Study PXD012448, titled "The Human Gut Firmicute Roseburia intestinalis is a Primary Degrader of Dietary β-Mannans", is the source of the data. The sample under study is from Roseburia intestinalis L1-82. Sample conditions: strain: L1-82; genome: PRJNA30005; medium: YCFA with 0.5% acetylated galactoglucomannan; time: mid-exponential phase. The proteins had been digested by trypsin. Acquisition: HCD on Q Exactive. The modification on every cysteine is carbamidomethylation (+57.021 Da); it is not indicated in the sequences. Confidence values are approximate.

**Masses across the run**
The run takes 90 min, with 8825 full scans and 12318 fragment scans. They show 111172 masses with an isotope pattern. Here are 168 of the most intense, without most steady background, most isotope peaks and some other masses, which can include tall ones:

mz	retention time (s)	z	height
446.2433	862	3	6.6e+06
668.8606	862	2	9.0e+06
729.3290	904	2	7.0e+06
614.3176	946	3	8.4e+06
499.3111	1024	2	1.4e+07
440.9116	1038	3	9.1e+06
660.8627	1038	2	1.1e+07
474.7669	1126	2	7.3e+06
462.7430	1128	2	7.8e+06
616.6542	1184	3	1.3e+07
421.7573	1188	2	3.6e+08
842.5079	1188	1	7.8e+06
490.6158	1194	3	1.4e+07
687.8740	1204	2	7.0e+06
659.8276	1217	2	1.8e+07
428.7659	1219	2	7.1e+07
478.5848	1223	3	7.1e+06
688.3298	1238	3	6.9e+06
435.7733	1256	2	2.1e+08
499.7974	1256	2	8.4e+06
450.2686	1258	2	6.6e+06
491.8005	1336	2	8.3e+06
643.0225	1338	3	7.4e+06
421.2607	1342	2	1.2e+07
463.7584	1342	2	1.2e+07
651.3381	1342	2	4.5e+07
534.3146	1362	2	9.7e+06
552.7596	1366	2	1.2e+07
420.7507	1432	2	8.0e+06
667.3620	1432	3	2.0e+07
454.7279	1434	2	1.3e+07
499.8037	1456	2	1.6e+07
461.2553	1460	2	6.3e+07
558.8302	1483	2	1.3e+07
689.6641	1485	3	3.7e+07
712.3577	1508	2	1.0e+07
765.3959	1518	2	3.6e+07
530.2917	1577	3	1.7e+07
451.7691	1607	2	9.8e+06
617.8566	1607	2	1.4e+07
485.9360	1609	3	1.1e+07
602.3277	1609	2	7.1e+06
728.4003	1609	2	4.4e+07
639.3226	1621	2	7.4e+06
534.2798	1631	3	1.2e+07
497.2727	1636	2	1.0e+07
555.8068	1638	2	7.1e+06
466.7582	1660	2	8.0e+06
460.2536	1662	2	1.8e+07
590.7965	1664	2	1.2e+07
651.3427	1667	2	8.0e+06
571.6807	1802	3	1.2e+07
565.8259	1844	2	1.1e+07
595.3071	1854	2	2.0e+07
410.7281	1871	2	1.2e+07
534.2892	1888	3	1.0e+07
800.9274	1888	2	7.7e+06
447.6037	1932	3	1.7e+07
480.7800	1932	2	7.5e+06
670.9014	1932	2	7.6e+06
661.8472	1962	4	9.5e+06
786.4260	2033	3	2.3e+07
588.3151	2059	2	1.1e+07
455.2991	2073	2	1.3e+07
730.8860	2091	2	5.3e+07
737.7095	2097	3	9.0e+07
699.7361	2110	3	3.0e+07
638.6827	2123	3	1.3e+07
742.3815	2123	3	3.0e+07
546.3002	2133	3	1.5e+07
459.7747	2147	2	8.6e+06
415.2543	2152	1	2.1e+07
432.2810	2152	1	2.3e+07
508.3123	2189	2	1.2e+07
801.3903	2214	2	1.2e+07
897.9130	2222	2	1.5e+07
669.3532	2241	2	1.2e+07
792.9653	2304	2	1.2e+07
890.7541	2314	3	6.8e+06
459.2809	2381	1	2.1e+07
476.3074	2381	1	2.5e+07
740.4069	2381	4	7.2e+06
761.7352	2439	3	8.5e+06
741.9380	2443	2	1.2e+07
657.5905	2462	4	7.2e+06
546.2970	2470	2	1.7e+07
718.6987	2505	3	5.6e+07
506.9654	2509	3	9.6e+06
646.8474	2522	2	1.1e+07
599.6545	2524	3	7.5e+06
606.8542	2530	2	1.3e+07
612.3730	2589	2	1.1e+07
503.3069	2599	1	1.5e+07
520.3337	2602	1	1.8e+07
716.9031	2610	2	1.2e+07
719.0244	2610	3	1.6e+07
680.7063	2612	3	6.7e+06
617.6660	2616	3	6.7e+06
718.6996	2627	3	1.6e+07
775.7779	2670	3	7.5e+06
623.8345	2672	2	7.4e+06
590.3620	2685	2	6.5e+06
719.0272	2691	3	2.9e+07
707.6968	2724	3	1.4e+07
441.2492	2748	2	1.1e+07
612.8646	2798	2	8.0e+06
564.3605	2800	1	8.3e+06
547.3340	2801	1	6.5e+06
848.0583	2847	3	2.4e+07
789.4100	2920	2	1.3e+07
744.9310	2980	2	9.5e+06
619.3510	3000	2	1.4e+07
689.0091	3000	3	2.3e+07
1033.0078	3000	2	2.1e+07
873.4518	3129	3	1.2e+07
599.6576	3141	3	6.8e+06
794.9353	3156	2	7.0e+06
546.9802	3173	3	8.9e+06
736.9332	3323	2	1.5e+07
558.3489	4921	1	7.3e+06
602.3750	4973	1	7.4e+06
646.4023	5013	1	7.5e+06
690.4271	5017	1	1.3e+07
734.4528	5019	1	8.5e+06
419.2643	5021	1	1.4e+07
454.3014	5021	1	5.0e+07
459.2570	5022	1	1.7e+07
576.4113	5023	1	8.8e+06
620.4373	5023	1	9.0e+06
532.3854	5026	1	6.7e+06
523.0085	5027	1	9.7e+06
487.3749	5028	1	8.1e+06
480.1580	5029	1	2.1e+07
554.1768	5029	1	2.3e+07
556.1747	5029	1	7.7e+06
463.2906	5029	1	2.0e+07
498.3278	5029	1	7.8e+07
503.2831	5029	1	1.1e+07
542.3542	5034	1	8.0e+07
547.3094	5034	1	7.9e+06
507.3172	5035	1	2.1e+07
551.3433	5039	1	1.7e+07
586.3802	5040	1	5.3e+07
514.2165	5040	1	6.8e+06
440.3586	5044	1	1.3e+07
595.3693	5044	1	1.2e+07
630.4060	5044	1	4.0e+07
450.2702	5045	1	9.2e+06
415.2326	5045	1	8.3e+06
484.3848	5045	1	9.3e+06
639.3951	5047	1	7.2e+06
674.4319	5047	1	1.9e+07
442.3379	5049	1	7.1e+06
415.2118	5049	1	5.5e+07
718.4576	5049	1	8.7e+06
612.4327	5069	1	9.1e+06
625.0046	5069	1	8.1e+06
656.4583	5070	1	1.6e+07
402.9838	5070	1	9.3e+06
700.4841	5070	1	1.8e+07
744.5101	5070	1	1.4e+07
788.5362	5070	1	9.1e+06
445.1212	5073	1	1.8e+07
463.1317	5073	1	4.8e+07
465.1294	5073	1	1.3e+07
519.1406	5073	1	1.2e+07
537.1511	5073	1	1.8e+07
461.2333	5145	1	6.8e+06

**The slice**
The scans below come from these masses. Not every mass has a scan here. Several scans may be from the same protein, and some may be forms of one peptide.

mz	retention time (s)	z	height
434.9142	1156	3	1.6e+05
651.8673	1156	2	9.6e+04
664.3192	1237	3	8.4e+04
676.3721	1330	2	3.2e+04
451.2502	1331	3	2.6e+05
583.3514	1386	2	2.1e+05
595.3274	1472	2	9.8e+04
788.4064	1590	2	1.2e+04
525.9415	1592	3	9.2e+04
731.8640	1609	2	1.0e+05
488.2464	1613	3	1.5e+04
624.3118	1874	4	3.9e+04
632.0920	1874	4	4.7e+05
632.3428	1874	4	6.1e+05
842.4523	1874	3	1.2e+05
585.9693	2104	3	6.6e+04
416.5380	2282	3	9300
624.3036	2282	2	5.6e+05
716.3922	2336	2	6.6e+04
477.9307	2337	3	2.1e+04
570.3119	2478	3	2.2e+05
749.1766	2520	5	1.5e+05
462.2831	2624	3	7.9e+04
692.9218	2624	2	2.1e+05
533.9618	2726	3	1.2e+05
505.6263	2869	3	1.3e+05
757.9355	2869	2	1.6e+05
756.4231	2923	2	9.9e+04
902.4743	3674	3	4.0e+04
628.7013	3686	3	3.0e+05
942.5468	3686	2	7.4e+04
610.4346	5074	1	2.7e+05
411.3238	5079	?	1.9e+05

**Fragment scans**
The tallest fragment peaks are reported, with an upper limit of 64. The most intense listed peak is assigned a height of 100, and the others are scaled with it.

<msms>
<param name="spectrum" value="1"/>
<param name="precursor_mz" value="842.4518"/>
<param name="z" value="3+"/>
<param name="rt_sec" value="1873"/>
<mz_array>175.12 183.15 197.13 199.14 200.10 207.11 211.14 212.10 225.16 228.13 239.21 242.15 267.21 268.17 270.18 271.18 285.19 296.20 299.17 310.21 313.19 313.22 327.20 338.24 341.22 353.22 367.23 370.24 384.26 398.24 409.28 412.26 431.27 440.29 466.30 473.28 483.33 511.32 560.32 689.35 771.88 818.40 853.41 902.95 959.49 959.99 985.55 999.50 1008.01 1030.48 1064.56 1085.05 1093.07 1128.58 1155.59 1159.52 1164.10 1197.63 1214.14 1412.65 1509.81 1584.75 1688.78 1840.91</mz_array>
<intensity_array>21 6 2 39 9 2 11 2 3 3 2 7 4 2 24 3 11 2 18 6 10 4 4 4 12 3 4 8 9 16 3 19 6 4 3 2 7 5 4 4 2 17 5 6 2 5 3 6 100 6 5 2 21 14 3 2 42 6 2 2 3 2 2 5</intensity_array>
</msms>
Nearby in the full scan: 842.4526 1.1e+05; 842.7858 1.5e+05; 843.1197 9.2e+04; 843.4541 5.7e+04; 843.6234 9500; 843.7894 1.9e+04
Best hit: VVAAGIPLVYINREPDEEEQKR - 99%
From: D-galactose/methyl-galactoside binding periplasmic protein MglB (mglB_1, C7G6J4)
Fragment annotation: 175.12 y1; 183.15 int(IP-CO); 199.14 b2; 200.10 int(AAG); 211.14 int(IP); 228.13 int(IN); 242.15 int(VAA); 268.17 int(GIP); 270.18 b3; 299.17 int(VAAG); 310.21 int(PLV); 313.19 int(AAGI); 313.22 a4; 341.22 b4; 370.24 a5; 398.24 b5; 431.27 y3; 473.28 int(PLVY); 483.33 a6; 511.32 b6; 560.32 y4; 689.35 y5; 771.88 y12^2+; 818.40 y6; 853.41 y13^2+; 902.95 y14^2+; 959.49 y15^2+; 999.50 y16-NH3^2+; 1008.01 y16^2+; 1030.48 y8; 1064.56 y17^2+; 1093.07 y18^2+; 1128.58 y19^2+; 1155.59 y20-NH3^2+; 1159.52 y9; 1164.10 y20^2+; 1412.65 y11-NH3; 1688.78 y13-NH3

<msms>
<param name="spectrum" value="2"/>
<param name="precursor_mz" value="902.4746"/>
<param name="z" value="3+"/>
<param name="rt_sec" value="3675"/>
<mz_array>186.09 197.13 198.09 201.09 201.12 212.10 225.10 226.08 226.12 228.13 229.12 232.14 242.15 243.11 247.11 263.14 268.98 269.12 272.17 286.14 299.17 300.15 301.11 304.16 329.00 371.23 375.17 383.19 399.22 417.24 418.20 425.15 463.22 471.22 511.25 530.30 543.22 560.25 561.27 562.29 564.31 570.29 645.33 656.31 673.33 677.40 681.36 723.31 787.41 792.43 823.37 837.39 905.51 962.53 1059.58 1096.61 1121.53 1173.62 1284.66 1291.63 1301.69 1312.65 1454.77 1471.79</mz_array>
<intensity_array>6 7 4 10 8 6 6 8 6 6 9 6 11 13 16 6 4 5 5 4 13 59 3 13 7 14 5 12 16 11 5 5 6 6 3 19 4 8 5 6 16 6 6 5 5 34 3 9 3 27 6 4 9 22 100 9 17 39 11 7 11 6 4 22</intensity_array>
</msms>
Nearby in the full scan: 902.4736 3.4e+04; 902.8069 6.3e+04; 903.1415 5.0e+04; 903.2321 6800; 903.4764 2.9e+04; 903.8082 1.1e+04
Best hit: VAEVYGGM[Oxidation]LNAIGLQNPGIDLFIER - 99%
From: Dihydroorotate dehydrogenase (pyrD, C7G705)
Fragment annotation: 186.09 int(NA); 201.09 int(AE); 201.12 int(EV-CO); 212.10 int(NP); 228.13 int(LN); 229.12 int(EV); 242.15 int(LQ); 243.11 int(QN); 263.14 int(VY); 269.12 int(NPG); 286.14 int(GID); 299.17 int(LNA); 300.15 b3; 304.16 y2; 371.23 a4; 375.17 int(M[Oxidation]LN); 383.19 int(PGID); 399.22 b4; 417.24 y3; 425.15 int(YGGM[Oxidation]); 463.22 int(AEVY); 530.30 y9^2+; 562.29 b5; 564.31 y4; 677.40 y5; 792.43 y6; 823.37 b8; 905.51 y7; 962.53 y8; 1059.58 y9; 1121.53 b11; 1173.62 y10; 1284.66 y11-NH3; 1291.63 b13; 1301.69 y11; 1454.77 y13-NH3; 1471.79 y13

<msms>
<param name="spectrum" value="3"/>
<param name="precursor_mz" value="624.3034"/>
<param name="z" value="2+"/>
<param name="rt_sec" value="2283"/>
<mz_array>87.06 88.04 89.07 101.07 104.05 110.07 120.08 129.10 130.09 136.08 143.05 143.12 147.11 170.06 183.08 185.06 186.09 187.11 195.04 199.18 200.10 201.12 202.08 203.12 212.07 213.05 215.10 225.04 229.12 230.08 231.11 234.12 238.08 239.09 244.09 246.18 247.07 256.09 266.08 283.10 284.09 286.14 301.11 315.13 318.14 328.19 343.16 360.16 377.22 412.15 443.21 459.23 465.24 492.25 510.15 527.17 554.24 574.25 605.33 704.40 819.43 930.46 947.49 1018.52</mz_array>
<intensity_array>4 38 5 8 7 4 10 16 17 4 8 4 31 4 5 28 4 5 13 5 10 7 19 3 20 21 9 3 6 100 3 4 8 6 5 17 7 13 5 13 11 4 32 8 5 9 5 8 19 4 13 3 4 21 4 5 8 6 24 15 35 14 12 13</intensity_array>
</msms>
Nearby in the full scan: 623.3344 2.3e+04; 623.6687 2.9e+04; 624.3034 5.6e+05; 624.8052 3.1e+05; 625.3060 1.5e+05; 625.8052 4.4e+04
Best hit: DNAQDVLDMVK - 99%
From: D-galactose/methyl-galactoside binding periplasmic protein MglB (mglB_1, C7G6J4)
Fragment annotation: 87.06 immonium N; 88.04 a1; 101.07 immonium Q; 104.05 immonium M; 129.10 y1-H2O; 130.09 y1-NH3; 147.11 y1; 186.09 int(NA); 187.11 int(DV-CO); 200.10 int(AQ); 201.12 int(LD-CO); 202.08 a2; 203.12 int(MV-CO); 212.07 b2-H2O; 213.05 b2-NH3; 215.10 int(DV); 229.12 int(LD); 230.08 b2; 231.11 int(MV); 244.09 int(QD); 246.18 y2; 247.07 int(DM); 283.10 b3-H2O; 284.09 b3-NH3; 301.11 b3; 315.13 int(AQD); 328.19 int(DVL); 343.16 int(QDV); 360.16 int(LDM); 377.22 y3; 412.15 b4-NH3; 443.21 int(DVLD); 459.23 int(VLDM); 465.24 y8-H2O^2+; 492.25 y4; 527.17 b5-NH3; 605.33 y5; 704.40 y6; 819.43 y7; 930.46 y8-NH3; 947.49 y8; 1018.52 y9

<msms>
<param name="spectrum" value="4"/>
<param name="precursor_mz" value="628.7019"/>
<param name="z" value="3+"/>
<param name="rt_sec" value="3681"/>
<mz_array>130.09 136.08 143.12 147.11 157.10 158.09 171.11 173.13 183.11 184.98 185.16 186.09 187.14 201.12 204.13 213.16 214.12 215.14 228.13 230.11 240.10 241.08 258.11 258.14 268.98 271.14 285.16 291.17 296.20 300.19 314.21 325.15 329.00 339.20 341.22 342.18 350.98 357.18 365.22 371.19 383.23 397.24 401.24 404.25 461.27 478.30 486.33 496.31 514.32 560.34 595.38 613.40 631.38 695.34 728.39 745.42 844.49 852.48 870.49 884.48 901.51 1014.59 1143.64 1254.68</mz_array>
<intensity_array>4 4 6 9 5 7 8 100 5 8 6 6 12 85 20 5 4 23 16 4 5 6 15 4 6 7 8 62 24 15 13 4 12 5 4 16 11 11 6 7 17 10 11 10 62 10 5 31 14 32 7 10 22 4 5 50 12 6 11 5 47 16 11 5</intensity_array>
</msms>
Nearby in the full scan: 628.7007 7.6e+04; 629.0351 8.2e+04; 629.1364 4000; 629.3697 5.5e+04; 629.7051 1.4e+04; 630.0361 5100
Best hit: SLVTLVQELGVNAVGISGK - 99%
From: Acetylglutamate kinase (argB, C7GEI0)
Fragment annotation: 130.09 y1-NH3; 143.12 int(LG-CO); 147.11 y1; 157.10 int(GV); 158.09 int(NA-CO); 171.11 int(LG); 173.13 a2; 183.11 b2-H2O; 185.16 int(LV-CO); 186.09 int(NA); 187.14 int(TL-CO); 201.12 b2; 204.13 y2; 213.16 int(LV); 214.12 int(VN); 215.14 int(TL); 228.13 int(VQ); 230.11 int(QE-CO); 240.10 int(QE-H2O); 258.11 int(QE); 258.14 int(GIS); 271.14 int(GVN); 285.16 int(VNA); 291.17 y3; 296.20 int(LVT-H2O); 300.19 b3; 314.21 int(LVT); 341.22 int(LVQ); 342.18 int(GVNA); 357.18 int(VQE); 371.19 int(QEL); 383.23 b4-H2O; 401.24 b4; 404.25 y4; 461.27 y5; 486.33 a5; 496.31 b5-H2O; 514.32 b5; 560.34 y6; 595.38 b6-H2O; 613.40 b6; 631.38 y7; 728.39 y8-NH3; 745.42 y8; 844.49 y9; 852.48 b8-H2O; 870.49 b8; 884.48 y10-NH3; 901.51 y10; 1014.59 y11; 1143.64 y12; 1254.68 y13-NH3

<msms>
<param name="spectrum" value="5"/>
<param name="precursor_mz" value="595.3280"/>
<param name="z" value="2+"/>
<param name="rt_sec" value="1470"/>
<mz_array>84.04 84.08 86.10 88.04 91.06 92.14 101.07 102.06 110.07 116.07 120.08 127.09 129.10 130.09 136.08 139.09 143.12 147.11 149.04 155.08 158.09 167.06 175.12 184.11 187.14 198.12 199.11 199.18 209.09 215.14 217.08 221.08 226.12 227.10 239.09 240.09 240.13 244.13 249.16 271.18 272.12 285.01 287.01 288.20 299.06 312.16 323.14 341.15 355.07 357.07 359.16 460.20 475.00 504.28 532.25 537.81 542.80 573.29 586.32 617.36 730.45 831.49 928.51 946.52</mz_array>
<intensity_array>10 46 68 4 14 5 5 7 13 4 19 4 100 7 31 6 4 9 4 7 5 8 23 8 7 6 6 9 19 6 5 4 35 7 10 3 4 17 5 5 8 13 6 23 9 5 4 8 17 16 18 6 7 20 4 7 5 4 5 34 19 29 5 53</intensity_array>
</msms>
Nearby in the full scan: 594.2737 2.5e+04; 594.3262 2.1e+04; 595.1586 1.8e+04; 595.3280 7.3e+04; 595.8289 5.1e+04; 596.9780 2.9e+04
Best hit: DKDTLISELR - 99%
From: Acetylglutamate kinase (argB, C7GEI0)
Fragment annotation: 84.04 immonium E-H2O; 84.08 immonium K-NH3; 86.10 immonium L/I; 88.04 a1; 102.06 immonium E; 158.09 y1-NH3; 175.12 y1; 187.14 int(TL-CO); 215.14 int(TL); 217.08 int(DT); 226.12 b2-H2O; 227.10 b2-NH3; 244.13 b2; 271.18 y2-NH3; 288.20 y2; 341.15 b3-H2O; 359.16 b3; 460.20 b4; 504.28 y4; 537.81 y9^2+; 573.29 b5; 586.32 prec-H2O^2+; 617.36 y5; 730.45 y6; 831.49 y7; 928.51 y8-H2O; 946.52 y8

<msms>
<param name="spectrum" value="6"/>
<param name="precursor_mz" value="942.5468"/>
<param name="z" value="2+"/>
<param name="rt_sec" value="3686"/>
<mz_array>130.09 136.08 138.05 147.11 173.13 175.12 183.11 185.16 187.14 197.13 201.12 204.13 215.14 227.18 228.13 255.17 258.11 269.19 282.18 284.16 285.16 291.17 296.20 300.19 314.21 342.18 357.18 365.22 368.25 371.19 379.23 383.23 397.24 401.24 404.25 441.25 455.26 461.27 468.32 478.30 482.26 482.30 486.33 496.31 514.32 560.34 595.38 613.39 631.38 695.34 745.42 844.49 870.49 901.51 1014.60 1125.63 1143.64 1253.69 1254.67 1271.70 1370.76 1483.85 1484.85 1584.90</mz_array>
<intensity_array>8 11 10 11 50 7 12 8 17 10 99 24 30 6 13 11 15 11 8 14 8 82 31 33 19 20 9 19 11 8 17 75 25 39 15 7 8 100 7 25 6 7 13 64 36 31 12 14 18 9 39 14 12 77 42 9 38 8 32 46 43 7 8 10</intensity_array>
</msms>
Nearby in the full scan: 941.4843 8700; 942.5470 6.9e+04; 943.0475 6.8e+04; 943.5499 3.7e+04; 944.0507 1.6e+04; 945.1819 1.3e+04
Same neutral mass as scan 4, at another charge and at about the same time. The peaks in common include that scan's y5, y6, y7, y8, y9, y10, y11 and y12.
Best hit: SLVTLVQELGVNAVGISGK - 99%
From: Acetylglutamate kinase (argB, C7GEI0)
Fragment annotation: 130.09 y1-NH3; 147.11 y1; 173.13 a2; 183.11 b2-H2O; 187.14 int(TL-CO); 197.13 int(TL-H2O); 201.12 b2; 204.13 y2; 215.14 int(TL); 228.13 int(VQ); 258.11 int(QE); 282.18 b3-H2O; 285.16 int(VNA); 291.17 y3; 296.20 int(LVT-H2O); 300.19 b3; 314.21 int(LVT); 342.18 int(GVNA); 357.18 int(VQE); 371.19 int(QEL); 383.23 b4-H2O; 401.24 b4; 404.25 y4; 461.27 y5; 486.33 a5; 496.31 b5-H2O; 514.32 b5; 560.34 y6; 595.38 b6-H2O; 613.39 b6; 631.38 y7; 745.42 y8; 844.49 y9; 870.49 b8; 901.51 y10; 1014.60 y11; 1125.63 y12-H2O; 1143.64 y12; 1254.67 y13-NH3; 1271.70 y13; 1370.76 y14; 1483.85 y15; 1484.85 y15 isotope; 1584.90 y16

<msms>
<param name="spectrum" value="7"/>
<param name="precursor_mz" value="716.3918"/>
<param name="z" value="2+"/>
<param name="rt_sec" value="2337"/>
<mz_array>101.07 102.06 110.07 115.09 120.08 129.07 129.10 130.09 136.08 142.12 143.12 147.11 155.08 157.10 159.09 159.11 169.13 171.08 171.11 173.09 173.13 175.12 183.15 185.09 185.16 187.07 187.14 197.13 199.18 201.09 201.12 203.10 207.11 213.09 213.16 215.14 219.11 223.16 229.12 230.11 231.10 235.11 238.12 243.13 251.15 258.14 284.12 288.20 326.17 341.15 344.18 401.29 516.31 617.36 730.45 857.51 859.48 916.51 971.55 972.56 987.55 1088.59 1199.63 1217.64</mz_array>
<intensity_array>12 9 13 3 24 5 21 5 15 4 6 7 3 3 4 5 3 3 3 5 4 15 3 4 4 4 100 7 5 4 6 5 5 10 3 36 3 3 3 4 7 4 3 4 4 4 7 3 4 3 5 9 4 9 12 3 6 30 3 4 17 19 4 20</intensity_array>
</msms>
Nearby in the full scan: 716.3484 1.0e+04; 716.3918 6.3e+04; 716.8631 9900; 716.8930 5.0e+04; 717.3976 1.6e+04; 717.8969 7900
Best hit: TIETAGELTDIIR - 99%
From: Ribosomal RNA small subunit methyltransferase H (rsmH, C7G7X7)
Fragment annotation: 101.07 int(AG-CO); 102.06 immonium E; 129.07 int(AG); 155.08 int(TA-H2O); 173.09 int(TA); 175.12 y1; 187.07 int(GE); 187.14 a2; 197.13 b2-H2O; 201.12 int(DI-CO); 203.10 int(ET-CO); 213.09 int(ET-H2O); 215.14 b2; 229.12 int(DI); 230.11 int(TAG); 231.10 int(ET); 243.13 int(IE); 288.20 y2; 326.17 b3-H2O; 344.18 b3; 401.29 y3; 516.31 y4; 617.36 y5; 730.45 y6; 859.48 y7; 916.51 y8; 987.55 y9; 1088.59 y10; 1199.63 y11-H2O; 1217.64 y11

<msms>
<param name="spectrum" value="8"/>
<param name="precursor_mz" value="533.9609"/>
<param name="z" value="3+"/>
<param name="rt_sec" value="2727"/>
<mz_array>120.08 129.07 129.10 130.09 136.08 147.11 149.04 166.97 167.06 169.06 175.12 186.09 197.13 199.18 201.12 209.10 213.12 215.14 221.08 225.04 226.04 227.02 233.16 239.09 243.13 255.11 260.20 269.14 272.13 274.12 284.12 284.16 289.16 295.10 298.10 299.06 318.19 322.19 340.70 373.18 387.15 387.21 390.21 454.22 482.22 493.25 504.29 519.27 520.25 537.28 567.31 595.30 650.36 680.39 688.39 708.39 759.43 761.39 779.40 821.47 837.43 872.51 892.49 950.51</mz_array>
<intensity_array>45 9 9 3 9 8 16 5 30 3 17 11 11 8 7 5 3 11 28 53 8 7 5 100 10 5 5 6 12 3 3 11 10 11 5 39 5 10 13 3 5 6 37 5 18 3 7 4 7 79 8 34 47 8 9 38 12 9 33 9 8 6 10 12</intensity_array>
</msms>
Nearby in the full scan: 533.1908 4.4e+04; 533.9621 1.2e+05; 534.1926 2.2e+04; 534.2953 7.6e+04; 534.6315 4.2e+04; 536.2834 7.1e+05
Best hit: IAHCLLLEIFTNR - 99%
From: Acetylglutamate kinase (argB, C7GEI0)
Fragment annotation: 120.08 immonium F; 175.12 y1; 209.10 int(AH); 215.14 int(LE-CO); 243.13 int(LE); 269.14 y4^2+; 272.13 y2-NH3; 274.12 int(CL); 289.16 y2; 298.10 int(HC); 322.19 b3; 373.18 y3-NH3; 387.21 int(CLL); 390.21 y3; 454.22 a4; 482.22 b4; 519.27 y4-H2O; 520.25 y4-NH3; 537.28 y4; 567.31 a5; 595.30 b5; 650.36 y5; 680.39 a6; 708.39 b6; 761.39 y6-H2O; 779.40 y6; 821.47 b7; 892.49 y7; 950.51 b8

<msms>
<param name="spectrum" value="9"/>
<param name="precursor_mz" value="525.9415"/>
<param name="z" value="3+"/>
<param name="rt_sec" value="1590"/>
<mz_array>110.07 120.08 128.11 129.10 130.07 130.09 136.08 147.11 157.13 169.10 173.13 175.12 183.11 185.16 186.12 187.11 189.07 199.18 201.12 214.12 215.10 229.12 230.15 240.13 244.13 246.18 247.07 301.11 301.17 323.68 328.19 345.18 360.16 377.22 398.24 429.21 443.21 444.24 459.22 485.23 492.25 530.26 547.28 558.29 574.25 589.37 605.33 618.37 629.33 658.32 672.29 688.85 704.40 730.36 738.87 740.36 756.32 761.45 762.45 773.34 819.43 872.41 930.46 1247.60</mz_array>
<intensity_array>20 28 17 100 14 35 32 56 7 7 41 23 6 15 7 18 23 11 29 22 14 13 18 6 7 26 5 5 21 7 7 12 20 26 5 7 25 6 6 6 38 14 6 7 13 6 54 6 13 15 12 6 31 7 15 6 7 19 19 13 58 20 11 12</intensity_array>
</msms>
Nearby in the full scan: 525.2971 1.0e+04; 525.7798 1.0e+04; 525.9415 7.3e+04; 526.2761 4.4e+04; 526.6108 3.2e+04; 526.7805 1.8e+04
Relative to scan 3, the neutral mass is about 328.21 Da heavier. Recurring here: scan 3's y1, y2, y3, y4, y5, y6 and y7. Moved by the same mass: scan 3's b2 to 558.29 (b5 here), b3 to 629.33 (b6 here).
Best hit: VTKDNAQDVLDMVK - 99%
From: D-galactose/methyl-galactoside binding periplasmic protein MglB (mglB_1, C7G6J4)
Fragment annotation: 129.10 y1-H2O; 130.09 y1-NH3; 147.11 y1; 173.13 a2; 183.11 b2-H2O; 187.11 int(DV-CO); 201.12 b2; 215.10 int(DV); 229.12 int(LD); 230.15 int(TK); 244.13 int(KD); 246.18 y2; 247.07 int(DM); 301.11 int(DNA); 328.19 int(DVL); 345.18 int(TKD); 360.16 int(LDM); 377.22 y3; 429.21 int(KDNA); 443.21 int(DVLD); 444.24 b4; 459.22 int(TKDN); 492.25 y4; 558.29 b5; 605.33 y5; 629.33 b6; 704.40 y6; 730.36 y13-NH3^2+; 738.87 y13^2+; 740.36 b7-NH3; 819.43 y7; 872.41 b8; 930.46 y8-NH3; 1247.60 y11

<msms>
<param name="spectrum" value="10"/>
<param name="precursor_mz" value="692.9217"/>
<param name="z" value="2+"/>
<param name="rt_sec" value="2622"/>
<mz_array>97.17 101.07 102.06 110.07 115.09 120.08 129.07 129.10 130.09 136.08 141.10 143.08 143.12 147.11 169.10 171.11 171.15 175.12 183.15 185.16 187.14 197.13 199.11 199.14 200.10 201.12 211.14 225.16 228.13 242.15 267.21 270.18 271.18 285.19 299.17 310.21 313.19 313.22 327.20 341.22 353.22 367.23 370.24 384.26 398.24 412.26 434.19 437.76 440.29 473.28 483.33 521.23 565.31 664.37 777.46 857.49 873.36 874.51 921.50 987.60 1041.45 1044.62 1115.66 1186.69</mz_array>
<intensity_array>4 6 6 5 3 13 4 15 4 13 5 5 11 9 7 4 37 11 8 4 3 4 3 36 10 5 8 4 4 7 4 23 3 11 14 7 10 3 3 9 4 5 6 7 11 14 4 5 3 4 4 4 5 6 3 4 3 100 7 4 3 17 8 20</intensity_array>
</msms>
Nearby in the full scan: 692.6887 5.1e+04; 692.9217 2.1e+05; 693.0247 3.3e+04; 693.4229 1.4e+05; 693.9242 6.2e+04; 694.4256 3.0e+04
Against scan 1, this peptide measures about 1140.50 Da lighter. Shared peaks include scan 1's b2, b3, b4, b5 and y1. Moved by the same mass, divided by the ion's charge: that scan's y16^2+ to 437.76 (y7^2+ here).
Best hit: VVAAGIPLVYINR - 99%
From: D-galactose/methyl-galactoside binding periplasmic protein MglB (mglB_1, C7G6J4)
Fragment annotation: 101.07 int(AG-CO); 115.09 int(AA-CO); 129.07 int(AG); 136.08 immonium Y; 143.08 int(AA); 143.12 int(VA-CO); 171.11 int(VA); 171.15 a2; 175.12 y1; 183.15 int(IP-CO); 199.14 b2; 200.10 int(AAG); 211.14 int(IP); 228.13 int(IN); 242.15 int(VAA); 270.18 b3; 299.17 int(VAAG); 310.21 int(PLV); 313.19 int(AAGI); 313.22 a4; 341.22 b4; 370.24 a5; 398.24 b5; 437.76 y7^2+; 473.28 int(PLVY); 565.31 y4; 664.37 y5; 777.46 y6; 857.49 y7-NH3; 874.51 y7; 987.60 y8; 1044.62 y9; 1115.66 y10; 1186.69 y11

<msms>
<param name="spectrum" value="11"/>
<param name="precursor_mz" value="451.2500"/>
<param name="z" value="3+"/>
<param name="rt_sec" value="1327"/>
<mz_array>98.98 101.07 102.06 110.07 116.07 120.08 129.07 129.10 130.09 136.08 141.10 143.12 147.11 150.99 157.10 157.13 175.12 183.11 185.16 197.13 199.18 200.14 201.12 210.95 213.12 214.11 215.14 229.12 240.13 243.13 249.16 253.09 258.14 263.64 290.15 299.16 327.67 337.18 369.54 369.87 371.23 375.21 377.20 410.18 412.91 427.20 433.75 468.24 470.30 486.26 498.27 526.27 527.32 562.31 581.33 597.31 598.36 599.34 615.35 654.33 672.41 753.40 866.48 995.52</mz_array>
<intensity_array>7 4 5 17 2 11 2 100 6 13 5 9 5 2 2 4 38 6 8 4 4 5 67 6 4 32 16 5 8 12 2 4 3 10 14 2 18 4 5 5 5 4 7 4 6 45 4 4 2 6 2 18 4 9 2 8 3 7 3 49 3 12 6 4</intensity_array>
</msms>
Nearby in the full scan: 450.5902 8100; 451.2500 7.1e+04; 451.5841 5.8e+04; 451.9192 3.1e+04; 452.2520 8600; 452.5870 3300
Best hit: DIKELVGAVHDR - 99%
From: Dihydroorotate dehydrogenase (pyrD, C7G705)
Fragment annotation: 101.07 int(GA-CO); 102.06 immonium E; 110.07 immonium H; 129.07 int(GA); 129.10 int(VG-CO); 157.10 int(VG); 175.12 y1; 201.12 a2; 214.11 y3^2+; 215.14 int(EL-CO); 229.12 b2; 240.13 int(KE-H2O); 243.13 int(EL); 253.09 int(HD); 258.14 int(KE); 263.64 y4^2+; 290.15 y2; 299.16 y5^2+; 327.67 y6^2+; 371.23 int(IKE); 375.21 y10^3+; 377.20 y7^2+; 410.18 y3-NH3; 412.91 y11^3+; 427.20 y3; 433.75 y8^2+; 468.24 b4-H2O; 470.30 int(KELV); 486.26 b4; 498.27 y9^2+; 526.27 y4; 562.31 y10^2+; 581.33 b5-H2O; 597.31 y5; 599.34 b5; 654.33 y6; 753.40 y7; 866.48 y8; 995.52 y9

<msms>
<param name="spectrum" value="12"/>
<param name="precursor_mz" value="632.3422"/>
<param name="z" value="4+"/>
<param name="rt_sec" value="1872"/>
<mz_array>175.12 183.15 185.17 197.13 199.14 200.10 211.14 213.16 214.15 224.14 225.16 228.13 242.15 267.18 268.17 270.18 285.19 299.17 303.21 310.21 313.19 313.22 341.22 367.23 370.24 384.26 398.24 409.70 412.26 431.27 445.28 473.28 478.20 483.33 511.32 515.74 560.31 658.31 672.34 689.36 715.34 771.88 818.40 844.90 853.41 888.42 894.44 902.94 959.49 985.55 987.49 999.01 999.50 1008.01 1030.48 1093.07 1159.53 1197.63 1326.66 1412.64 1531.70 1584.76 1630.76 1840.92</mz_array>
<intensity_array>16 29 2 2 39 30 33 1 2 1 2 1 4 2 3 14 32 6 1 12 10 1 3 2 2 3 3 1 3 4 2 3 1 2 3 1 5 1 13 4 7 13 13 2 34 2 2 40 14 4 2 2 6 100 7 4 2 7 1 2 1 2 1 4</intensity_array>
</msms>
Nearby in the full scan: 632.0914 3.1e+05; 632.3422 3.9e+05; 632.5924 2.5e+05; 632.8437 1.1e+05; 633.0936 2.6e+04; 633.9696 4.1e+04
Best hit: VVAAGIPLVYINREPDEEEQKR isolated at M+1 - 99%
From: D-galactose/methyl-galactoside binding periplasmic protein MglB (mglB_1, C7G6J4)
Fragment annotation: 175.12 y1; 183.15 int(IP-CO); 185.17 int(LV-CO); 199.14 b2; 200.10 int(AAG); 211.14 int(IP); 213.16 int(LV); 228.13 int(IN); 242.15 int(VAA); 268.17 int(GIP); 270.18 b3; 299.17 int(VAAG); 303.21 y2; 310.21 int(PLV); 313.19 int(AAGI); 313.22 a4; 341.22 b4; 370.24 a5; 398.24 b5; 409.70 y6^2+; 431.27 y3; 473.28 int(PLVY); 483.33 a6; 511.32 b6; 515.74 y8^2+; 560.31 y4; 658.31 y10^2+; 672.34 y16^3+; 689.36 y5; 715.34 y11^2+; 771.88 y12^2+; 818.40 y6; 844.90 y13-NH3^2+; 853.41 y13^2+; 894.44 y14-NH3^2+; 902.94 y14^2+; 959.49 y15^2+; 999.01 y16-H2O^2+; 999.50 y16-NH3^2+; 1008.01 y16^2+; 1030.48 y8; 1093.07 y18^2+; 1159.53 y9; 1412.64 y11-NH3

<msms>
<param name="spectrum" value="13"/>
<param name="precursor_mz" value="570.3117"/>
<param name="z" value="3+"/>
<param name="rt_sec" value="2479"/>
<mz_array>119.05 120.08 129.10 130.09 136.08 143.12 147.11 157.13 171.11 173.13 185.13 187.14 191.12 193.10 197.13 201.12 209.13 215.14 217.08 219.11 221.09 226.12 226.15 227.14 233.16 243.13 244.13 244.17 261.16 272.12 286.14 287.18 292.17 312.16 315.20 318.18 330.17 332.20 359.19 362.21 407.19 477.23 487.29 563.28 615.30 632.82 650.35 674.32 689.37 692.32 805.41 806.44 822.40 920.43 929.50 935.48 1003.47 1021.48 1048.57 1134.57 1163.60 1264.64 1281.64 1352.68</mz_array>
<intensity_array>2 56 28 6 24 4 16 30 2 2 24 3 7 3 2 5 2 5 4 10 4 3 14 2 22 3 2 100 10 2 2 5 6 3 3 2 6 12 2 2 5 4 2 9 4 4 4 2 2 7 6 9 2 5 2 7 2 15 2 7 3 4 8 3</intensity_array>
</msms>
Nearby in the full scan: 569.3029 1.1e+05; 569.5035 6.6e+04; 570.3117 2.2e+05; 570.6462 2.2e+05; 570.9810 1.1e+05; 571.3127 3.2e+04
Best hit: LAFLTDIEGVYKDPK - 99%
From: Acetylglutamate kinase (argB, C7GEI0)
Fragment annotation: 120.08 immonium F; 129.10 y1-H2O; 130.09 y1-NH3; 136.08 immonium Y; 147.11 y1; 157.13 a2; 185.13 b2; 187.14 int(LT-CO); 191.12 int(AF-CO); 197.13 int(LT-H2O); 215.14 int(LT); 217.08 int(TD); 219.11 int(AF); 226.15 y2-H2O; 227.14 y2-NH3; 233.16 int(FL-CO); 243.13 int(IE); 244.13 int(KD); 244.17 y2; 261.16 int(FL); 286.14 int(EGV); 292.17 int(YK); 312.16 int(LTD-H2O); 330.17 int(LTD); 332.20 b3; 359.19 y3; 362.21 int(FLT); 407.19 int(YKD); 477.23 int(FLTD); 487.29 y4; 632.82 y11^2+; 650.35 y5; 689.37 y12^2+; 806.44 y7; 935.48 y8; 1048.57 y9; 1163.60 y10; 1264.64 y11

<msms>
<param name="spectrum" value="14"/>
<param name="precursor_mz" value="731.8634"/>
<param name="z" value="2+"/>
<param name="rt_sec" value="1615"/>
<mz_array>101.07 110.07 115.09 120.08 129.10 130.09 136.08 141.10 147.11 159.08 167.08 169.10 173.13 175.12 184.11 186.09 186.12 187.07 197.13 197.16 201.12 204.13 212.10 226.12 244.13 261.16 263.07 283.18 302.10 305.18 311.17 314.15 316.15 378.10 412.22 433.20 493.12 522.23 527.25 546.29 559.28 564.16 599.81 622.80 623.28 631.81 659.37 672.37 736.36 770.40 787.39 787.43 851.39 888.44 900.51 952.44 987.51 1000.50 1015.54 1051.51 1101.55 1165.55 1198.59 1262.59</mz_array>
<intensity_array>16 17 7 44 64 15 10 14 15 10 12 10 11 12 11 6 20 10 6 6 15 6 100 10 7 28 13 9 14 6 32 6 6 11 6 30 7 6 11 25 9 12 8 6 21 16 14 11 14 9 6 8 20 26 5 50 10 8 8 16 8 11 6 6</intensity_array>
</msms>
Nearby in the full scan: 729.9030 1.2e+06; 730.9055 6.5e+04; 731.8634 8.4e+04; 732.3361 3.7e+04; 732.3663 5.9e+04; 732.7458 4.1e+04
Best hit: LSPNVTDITEM[Oxidation]AR - 99%
From: Dihydroorotate dehydrogenase (pyrD, C7G705)
Fragment annotation: 173.13 a2; 175.12 y1; 201.12 b2; 311.17 int(PNV); 316.15 int(VTD); 412.22 b4; 522.23 y4; 527.25 int(PNVTD); 559.28 y5-CH4SO; 599.81 y11-CH4SO^2+; 622.80 y11-H2O^2+; 623.28 y5; 631.81 y11^2+; 672.37 y6-CH4SO; 736.36 y6; 851.39 y7; 888.44 y8-CH4SO; 952.44 y8; 987.51 y9-CH4SO; 1051.51 y9; 1101.55 y10-CH4SO; 1165.55 y10
Looks chimeric with: ADDM[Oxidation]DIQILGDNK, 2+, precursor 732.34. Ions: 147.11 y1; 187.07 b2; 261.16 y2; 302.10 b3; 433.20 y4; 546.29 y5; 564.16 b5; 659.37 y6; 787.43 y7; 900.51 y8; 1015.54 y9

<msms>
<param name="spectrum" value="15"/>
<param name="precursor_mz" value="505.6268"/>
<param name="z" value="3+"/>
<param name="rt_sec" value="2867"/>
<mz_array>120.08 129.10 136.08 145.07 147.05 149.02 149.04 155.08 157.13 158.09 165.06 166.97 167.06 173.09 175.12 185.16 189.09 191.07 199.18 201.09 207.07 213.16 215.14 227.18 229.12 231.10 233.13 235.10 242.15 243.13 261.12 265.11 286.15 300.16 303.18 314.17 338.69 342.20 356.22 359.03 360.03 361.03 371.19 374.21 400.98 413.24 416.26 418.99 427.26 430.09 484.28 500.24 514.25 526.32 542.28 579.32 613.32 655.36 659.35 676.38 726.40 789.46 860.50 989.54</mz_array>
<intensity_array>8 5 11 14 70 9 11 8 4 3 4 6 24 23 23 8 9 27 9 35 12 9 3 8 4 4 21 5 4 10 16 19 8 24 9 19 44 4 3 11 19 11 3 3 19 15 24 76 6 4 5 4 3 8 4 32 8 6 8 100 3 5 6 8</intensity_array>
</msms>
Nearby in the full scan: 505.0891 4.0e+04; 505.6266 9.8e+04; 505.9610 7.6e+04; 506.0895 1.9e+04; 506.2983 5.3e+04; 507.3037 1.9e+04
Best hit: AEVLIEALPYIQR - 99%
From: Acetylglutamate kinase (argB, C7GEI0)
Fragment annotation: 136.08 immonium Y; 158.09 y1-NH3; 173.09 a2; 175.12 y1; 185.16 int(VL-CO); 199.18 int(LI-CO); 201.09 b2; 213.16 int(VL); 215.14 int(IE-CO); 227.18 int(LI); 229.12 int(EV); 233.13 int(PY-CO); 242.15 int(IQ); 243.13 int(IE); 261.12 int(PY); 286.15 y2-NH3; 300.16 b3; 303.18 y2; 314.17 int(IEA); 338.69 y5^2+; 342.20 int(EVL); 356.22 int(LIE); 374.21 int(LPY); 413.24 b4; 416.26 y3; 427.26 int(LIEA); 526.32 b5; 579.32 y4; 655.36 b6; 659.35 y5-NH3; 676.38 y5; 726.40 b7; 789.46 y6; 860.50 y7; 989.54 y8

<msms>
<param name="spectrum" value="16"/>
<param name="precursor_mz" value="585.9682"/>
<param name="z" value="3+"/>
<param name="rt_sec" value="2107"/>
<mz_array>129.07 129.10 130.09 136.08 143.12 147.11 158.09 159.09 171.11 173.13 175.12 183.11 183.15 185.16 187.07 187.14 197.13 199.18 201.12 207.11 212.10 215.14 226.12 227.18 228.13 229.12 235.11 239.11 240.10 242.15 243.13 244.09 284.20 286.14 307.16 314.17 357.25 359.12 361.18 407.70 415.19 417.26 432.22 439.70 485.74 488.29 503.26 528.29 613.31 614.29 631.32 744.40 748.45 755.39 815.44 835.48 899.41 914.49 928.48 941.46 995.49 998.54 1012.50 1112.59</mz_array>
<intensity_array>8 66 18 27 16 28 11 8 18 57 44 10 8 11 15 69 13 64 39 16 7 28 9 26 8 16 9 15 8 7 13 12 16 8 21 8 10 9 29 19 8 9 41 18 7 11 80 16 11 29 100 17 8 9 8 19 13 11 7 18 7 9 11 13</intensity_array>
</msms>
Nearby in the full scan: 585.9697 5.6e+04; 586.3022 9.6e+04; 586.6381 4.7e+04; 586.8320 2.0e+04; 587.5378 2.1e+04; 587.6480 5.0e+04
Best hit: LIGIDQDADAIQAAGER - 99%
From: Ribosomal RNA small subunit methyltransferase H (rsmH, C7G7X7)
Fragment annotation: 129.07 int(AG); 143.12 int(IG-CO); 158.09 y1-NH3; 171.11 int(IG); 175.12 y1; 187.07 int(DA); 199.18 a2; 201.12 int(ID-CO); 227.18 b2; 229.12 int(ID); 242.15 int(IQ); 244.09 int(DQ); 284.20 b3; 286.14 int(GID); 307.16 y6-H2O^2+; 359.12 int(DQD); 361.18 y3; 415.19 y4-NH3; 432.22 y4; 503.26 y5; 613.31 y6-H2O; 614.29 y6-NH3; 631.32 y6; 744.40 y7; 755.39 b7; 815.44 y8; 941.46 b9; 1012.50 b10

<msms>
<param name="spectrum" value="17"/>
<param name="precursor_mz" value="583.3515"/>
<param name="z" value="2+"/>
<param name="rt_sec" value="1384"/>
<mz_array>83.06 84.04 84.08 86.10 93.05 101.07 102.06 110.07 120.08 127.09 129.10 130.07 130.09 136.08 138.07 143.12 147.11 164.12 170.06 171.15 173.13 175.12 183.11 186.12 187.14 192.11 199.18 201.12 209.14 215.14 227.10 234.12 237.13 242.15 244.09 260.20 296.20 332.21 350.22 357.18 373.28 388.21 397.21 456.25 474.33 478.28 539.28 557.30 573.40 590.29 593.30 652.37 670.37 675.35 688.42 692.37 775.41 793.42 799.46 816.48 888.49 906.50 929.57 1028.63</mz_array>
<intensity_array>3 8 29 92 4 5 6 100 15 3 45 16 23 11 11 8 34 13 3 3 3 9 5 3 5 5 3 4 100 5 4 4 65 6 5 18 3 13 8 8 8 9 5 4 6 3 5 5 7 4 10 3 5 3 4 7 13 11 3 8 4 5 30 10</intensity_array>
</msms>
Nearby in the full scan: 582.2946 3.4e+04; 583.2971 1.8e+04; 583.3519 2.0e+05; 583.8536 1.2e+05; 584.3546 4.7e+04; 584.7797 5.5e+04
Best hit: HVIQDVTLLK - 99%
From: Acetylglutamate kinase (argB, C7GEI0)
Fragment annotation: 84.04 immonium Q-NH3; 84.08 immonium K-NH3; 86.10 immonium L/I; 101.07 immonium Q; 110.07 immonium H; 129.10 y1-H2O; 130.09 y1-NH3; 147.11 y1; 173.13 int(VT-CO); 183.11 int(VT-H2O); 187.14 int(TL-CO); 201.12 int(VT); 209.14 a2; 215.14 int(TL); 237.13 b2; 242.15 int(IQ); 244.09 int(QD); 260.20 y2; 332.21 b3-H2O; 350.22 b3; 357.18 int(IQD); 373.28 y3; 388.21 b7-H2O^2+; 397.21 b7^2+; 456.25 int(VIQD); 474.33 y4; 478.28 b4; 573.40 y5; 593.30 b5; 675.35 b6-NH3; 688.42 y6; 692.37 b6; 775.41 b7-H2O; 793.42 b7; 799.46 y7-NH3; 816.48 y7; 888.49 b8-H2O; 906.50 b8; 929.57 y8; 1028.63 y9

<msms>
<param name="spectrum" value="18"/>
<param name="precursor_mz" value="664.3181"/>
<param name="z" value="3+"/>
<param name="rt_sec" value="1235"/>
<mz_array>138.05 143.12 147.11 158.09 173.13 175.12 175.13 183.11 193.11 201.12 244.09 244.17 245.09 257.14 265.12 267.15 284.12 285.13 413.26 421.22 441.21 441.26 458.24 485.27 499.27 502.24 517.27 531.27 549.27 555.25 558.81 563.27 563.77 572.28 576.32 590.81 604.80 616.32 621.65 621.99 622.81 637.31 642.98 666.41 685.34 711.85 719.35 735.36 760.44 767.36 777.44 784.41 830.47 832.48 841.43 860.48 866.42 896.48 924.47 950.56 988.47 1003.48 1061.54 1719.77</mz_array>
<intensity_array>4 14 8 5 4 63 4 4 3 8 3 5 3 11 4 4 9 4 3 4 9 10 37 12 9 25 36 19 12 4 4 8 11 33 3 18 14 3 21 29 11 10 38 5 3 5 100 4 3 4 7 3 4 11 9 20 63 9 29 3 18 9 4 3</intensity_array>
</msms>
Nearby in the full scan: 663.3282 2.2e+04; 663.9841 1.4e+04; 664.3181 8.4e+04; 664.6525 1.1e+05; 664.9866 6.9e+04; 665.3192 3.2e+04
Best hit: not identified

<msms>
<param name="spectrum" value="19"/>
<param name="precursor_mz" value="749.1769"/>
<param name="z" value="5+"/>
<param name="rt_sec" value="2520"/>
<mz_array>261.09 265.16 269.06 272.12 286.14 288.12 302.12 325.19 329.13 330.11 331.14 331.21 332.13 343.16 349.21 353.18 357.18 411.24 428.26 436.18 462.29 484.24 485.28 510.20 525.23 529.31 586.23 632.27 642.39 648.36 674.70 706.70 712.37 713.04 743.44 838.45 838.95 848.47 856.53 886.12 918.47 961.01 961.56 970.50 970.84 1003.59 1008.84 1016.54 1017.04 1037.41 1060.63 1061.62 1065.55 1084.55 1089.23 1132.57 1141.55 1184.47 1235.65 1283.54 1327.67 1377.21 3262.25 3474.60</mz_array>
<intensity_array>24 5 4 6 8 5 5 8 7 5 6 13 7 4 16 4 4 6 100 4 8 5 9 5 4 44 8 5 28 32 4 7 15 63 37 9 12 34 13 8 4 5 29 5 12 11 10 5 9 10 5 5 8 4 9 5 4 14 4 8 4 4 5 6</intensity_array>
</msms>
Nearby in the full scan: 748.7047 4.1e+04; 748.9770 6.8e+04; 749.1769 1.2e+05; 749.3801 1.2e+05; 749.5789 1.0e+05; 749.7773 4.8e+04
Best hit: unassigned

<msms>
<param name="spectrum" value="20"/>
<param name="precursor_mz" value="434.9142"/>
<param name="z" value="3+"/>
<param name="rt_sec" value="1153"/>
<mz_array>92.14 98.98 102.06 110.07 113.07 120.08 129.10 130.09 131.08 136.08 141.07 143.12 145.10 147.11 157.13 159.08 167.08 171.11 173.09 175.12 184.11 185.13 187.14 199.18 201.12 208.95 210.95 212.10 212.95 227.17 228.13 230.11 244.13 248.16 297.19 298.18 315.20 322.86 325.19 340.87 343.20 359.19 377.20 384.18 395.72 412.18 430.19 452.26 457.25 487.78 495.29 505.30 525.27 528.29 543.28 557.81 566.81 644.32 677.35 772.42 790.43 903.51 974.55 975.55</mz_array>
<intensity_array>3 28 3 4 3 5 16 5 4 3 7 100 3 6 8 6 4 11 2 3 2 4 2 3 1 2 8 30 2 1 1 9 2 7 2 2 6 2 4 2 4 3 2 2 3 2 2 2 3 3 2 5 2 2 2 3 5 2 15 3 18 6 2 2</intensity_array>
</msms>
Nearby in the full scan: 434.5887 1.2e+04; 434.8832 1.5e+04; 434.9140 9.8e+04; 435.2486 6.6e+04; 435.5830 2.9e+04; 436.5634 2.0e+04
Best hit: GIGTAILGDKETK - 99%
From: Acetylglutamate kinase (argB, C7GEI0)
Fragment annotation: 102.06 immonium E; 129.10 y1-H2O; 130.09 y1-NH3; 131.08 int(GT-CO); 141.07 int(GT-H2O); 143.12 a2; 145.10 int(TA-CO); 147.11 y1; 157.13 int(AI-CO); 159.08 int(GT); 171.11 b2; 173.09 int(TA); 185.13 int(AI); 199.18 int(IL-CO); 212.10 int(GTA-H2O); 227.17 int(IL); 228.13 b3; 230.11 int(GTA); 244.13 int(DK); 248.16 y2; 343.20 int(IGTA); 359.19 y3-H2O; 377.20 y3; 395.72 y7^2+; 430.19 int(GDKE); 452.26 y8^2+; 487.78 y9^2+; 495.29 b6-H2O; 505.30 y4; 528.29 b11^2+; 557.81 y11-H2O^2+; 566.81 y11^2+; 677.35 y6; 772.42 y7-H2O; 790.43 y7; 903.51 y8; 974.55 y9; 975.55 y9 isotope

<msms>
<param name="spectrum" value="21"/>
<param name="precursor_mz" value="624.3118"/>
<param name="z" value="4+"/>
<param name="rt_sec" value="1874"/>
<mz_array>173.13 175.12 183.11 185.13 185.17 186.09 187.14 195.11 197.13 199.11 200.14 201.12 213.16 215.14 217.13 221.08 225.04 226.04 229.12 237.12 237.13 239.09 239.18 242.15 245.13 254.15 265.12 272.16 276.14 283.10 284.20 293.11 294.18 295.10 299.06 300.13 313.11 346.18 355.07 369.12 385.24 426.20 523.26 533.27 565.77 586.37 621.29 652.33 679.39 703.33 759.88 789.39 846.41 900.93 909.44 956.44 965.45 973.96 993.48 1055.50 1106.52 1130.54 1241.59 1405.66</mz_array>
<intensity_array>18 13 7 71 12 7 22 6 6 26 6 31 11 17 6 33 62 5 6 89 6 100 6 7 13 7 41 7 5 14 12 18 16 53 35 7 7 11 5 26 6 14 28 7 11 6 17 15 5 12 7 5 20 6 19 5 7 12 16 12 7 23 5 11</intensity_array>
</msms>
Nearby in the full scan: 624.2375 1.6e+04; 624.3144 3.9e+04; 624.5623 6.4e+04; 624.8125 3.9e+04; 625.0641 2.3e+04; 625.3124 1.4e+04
Best hit: IAVTYENGQIFQHFGHTEQFK - 99%
From: Dinitrogenase iron-molybdenum cofactor (RIL182_00263, C7G9W7)
Fragment annotation: 185.13 b2; 254.15 int(AVT-H2O); 272.16 int(AVT); 284.20 b3; 294.18 y2; 300.13 int(NGQ); 385.24 b4; 533.27 y4-H2O; 565.77 y9^2+; 621.29 y10-NH3^2+; 652.33 y5; 703.33 y11^2+; 759.88 y12^2+; 789.39 y6; 846.41 y7; 900.93 y15-NH3^2+; 909.44 y15^2+; 965.45 y16-NH3^2+; 973.96 y16^2+; 993.48 y8; 1055.50 y17^2+; 1130.54 y9; 1241.59 y10-NH3; 1405.66 y11

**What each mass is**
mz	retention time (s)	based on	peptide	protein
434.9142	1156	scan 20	GIGTAILGDKETK	argB
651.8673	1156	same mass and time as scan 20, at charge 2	GIGTAILGDKETK	argB
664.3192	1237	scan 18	no label	-
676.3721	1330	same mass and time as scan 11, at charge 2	DIKELVGAVHDR	pyrD
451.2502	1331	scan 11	DIKELVGAVHDR	pyrD
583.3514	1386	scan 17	HVIQDVTLLK	argB
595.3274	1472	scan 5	DKDTLISELR	argB
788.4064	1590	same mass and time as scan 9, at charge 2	VTKDNAQDVLDMVK	D-galactose/methyl-galactoside binding periplasmic protein MglB (C7G6J4)
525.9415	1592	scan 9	VTKDNAQDVLDMVK	D-galactose/methyl-galactoside binding periplasmic protein MglB (C7G6J4)
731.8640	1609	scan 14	LSPNVTDITEM[Oxidation]AR	pyrD
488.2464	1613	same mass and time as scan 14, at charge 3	LSPNVTDITEM[Oxidation]AR	pyrD
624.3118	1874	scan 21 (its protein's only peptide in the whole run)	IAVTYENGQIFQHFGHTEQFK	Dinitrogenase iron-molybdenum cofactor (C7G9W7) (rests on one peptide)
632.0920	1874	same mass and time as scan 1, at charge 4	VVAAGIPLVYINREPDEEEQKR	D-galactose/methyl-galactoside binding periplasmic protein MglB (C7G6J4)
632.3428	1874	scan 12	VVAAGIPLVYINREPDEEEQKR isolated at M+1	D-galactose/methyl-galactoside binding periplasmic protein MglB (C7G6J4)
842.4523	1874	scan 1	VVAAGIPLVYINREPDEEEQKR	D-galactose/methyl-galactoside binding periplasmic protein MglB (C7G6J4)
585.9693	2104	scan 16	LIGIDQDADAIQAAGER	rsmH
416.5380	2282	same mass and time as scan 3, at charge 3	DNAQDVLDMVK	D-galactose/methyl-galactoside binding periplasmic protein MglB (C7G6J4)
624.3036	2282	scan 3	DNAQDVLDMVK	D-galactose/methyl-galactoside binding periplasmic protein MglB (C7G6J4)
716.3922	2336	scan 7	TIETAGELTDIIR	rsmH
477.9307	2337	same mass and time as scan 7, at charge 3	TIETAGELTDIIR	rsmH
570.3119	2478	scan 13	LAFLTDIEGVYKDPK	argB
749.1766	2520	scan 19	no label	-
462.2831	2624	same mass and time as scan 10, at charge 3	VVAAGIPLVYINR	D-galactose/methyl-galactoside binding periplasmic protein MglB (C7G6J4)
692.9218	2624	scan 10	VVAAGIPLVYINR	D-galactose/methyl-galactoside binding periplasmic protein MglB (C7G6J4)
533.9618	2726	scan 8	IAHCLLLEIFTNR	argB
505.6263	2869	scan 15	AEVLIEALPYIQR	argB
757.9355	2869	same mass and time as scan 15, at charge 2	AEVLIEALPYIQR	argB
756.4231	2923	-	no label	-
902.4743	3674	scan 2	VAEVYGGM[Oxidation]LNAIGLQNPGIDLFIER	pyrD
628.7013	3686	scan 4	SLVTLVQELGVNAVGISGK	argB
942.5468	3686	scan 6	SLVTLVQELGVNAVGISGK	argB
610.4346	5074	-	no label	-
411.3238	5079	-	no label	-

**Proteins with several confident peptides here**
- Scans 1, 3, 9, 10 and 12: 4 peptides of D-galactose/methyl-galactoside binding periplasmic protein MglB (mglB_1, C7G6J4). These scans cover residues 157-178 and 370-383 of its 383 residues.
- Scans 2, 11 and 14: 3 peptides of Dihydroorotate dehydrogenase (pyrD, C7G705). These scans cover residues 59-83, 164-176 and 291-302 of its 302 residues.
- Scans 4, 5, 6, 8, 13, 15, 17 and 20: 7 peptides of Acetylglutamate kinase (argB, C7GEI0). These scans cover residues 13-25, 48-57, 111-129, 204-228 and 270-295 of its 299 residues.
- Scans 7 and 16: 2 peptides of Ribosomal RNA small subunit methyltransferase H (rsmH, C7G7X7). These scans cover residues 52-68 and 180-192 of its 315 residues.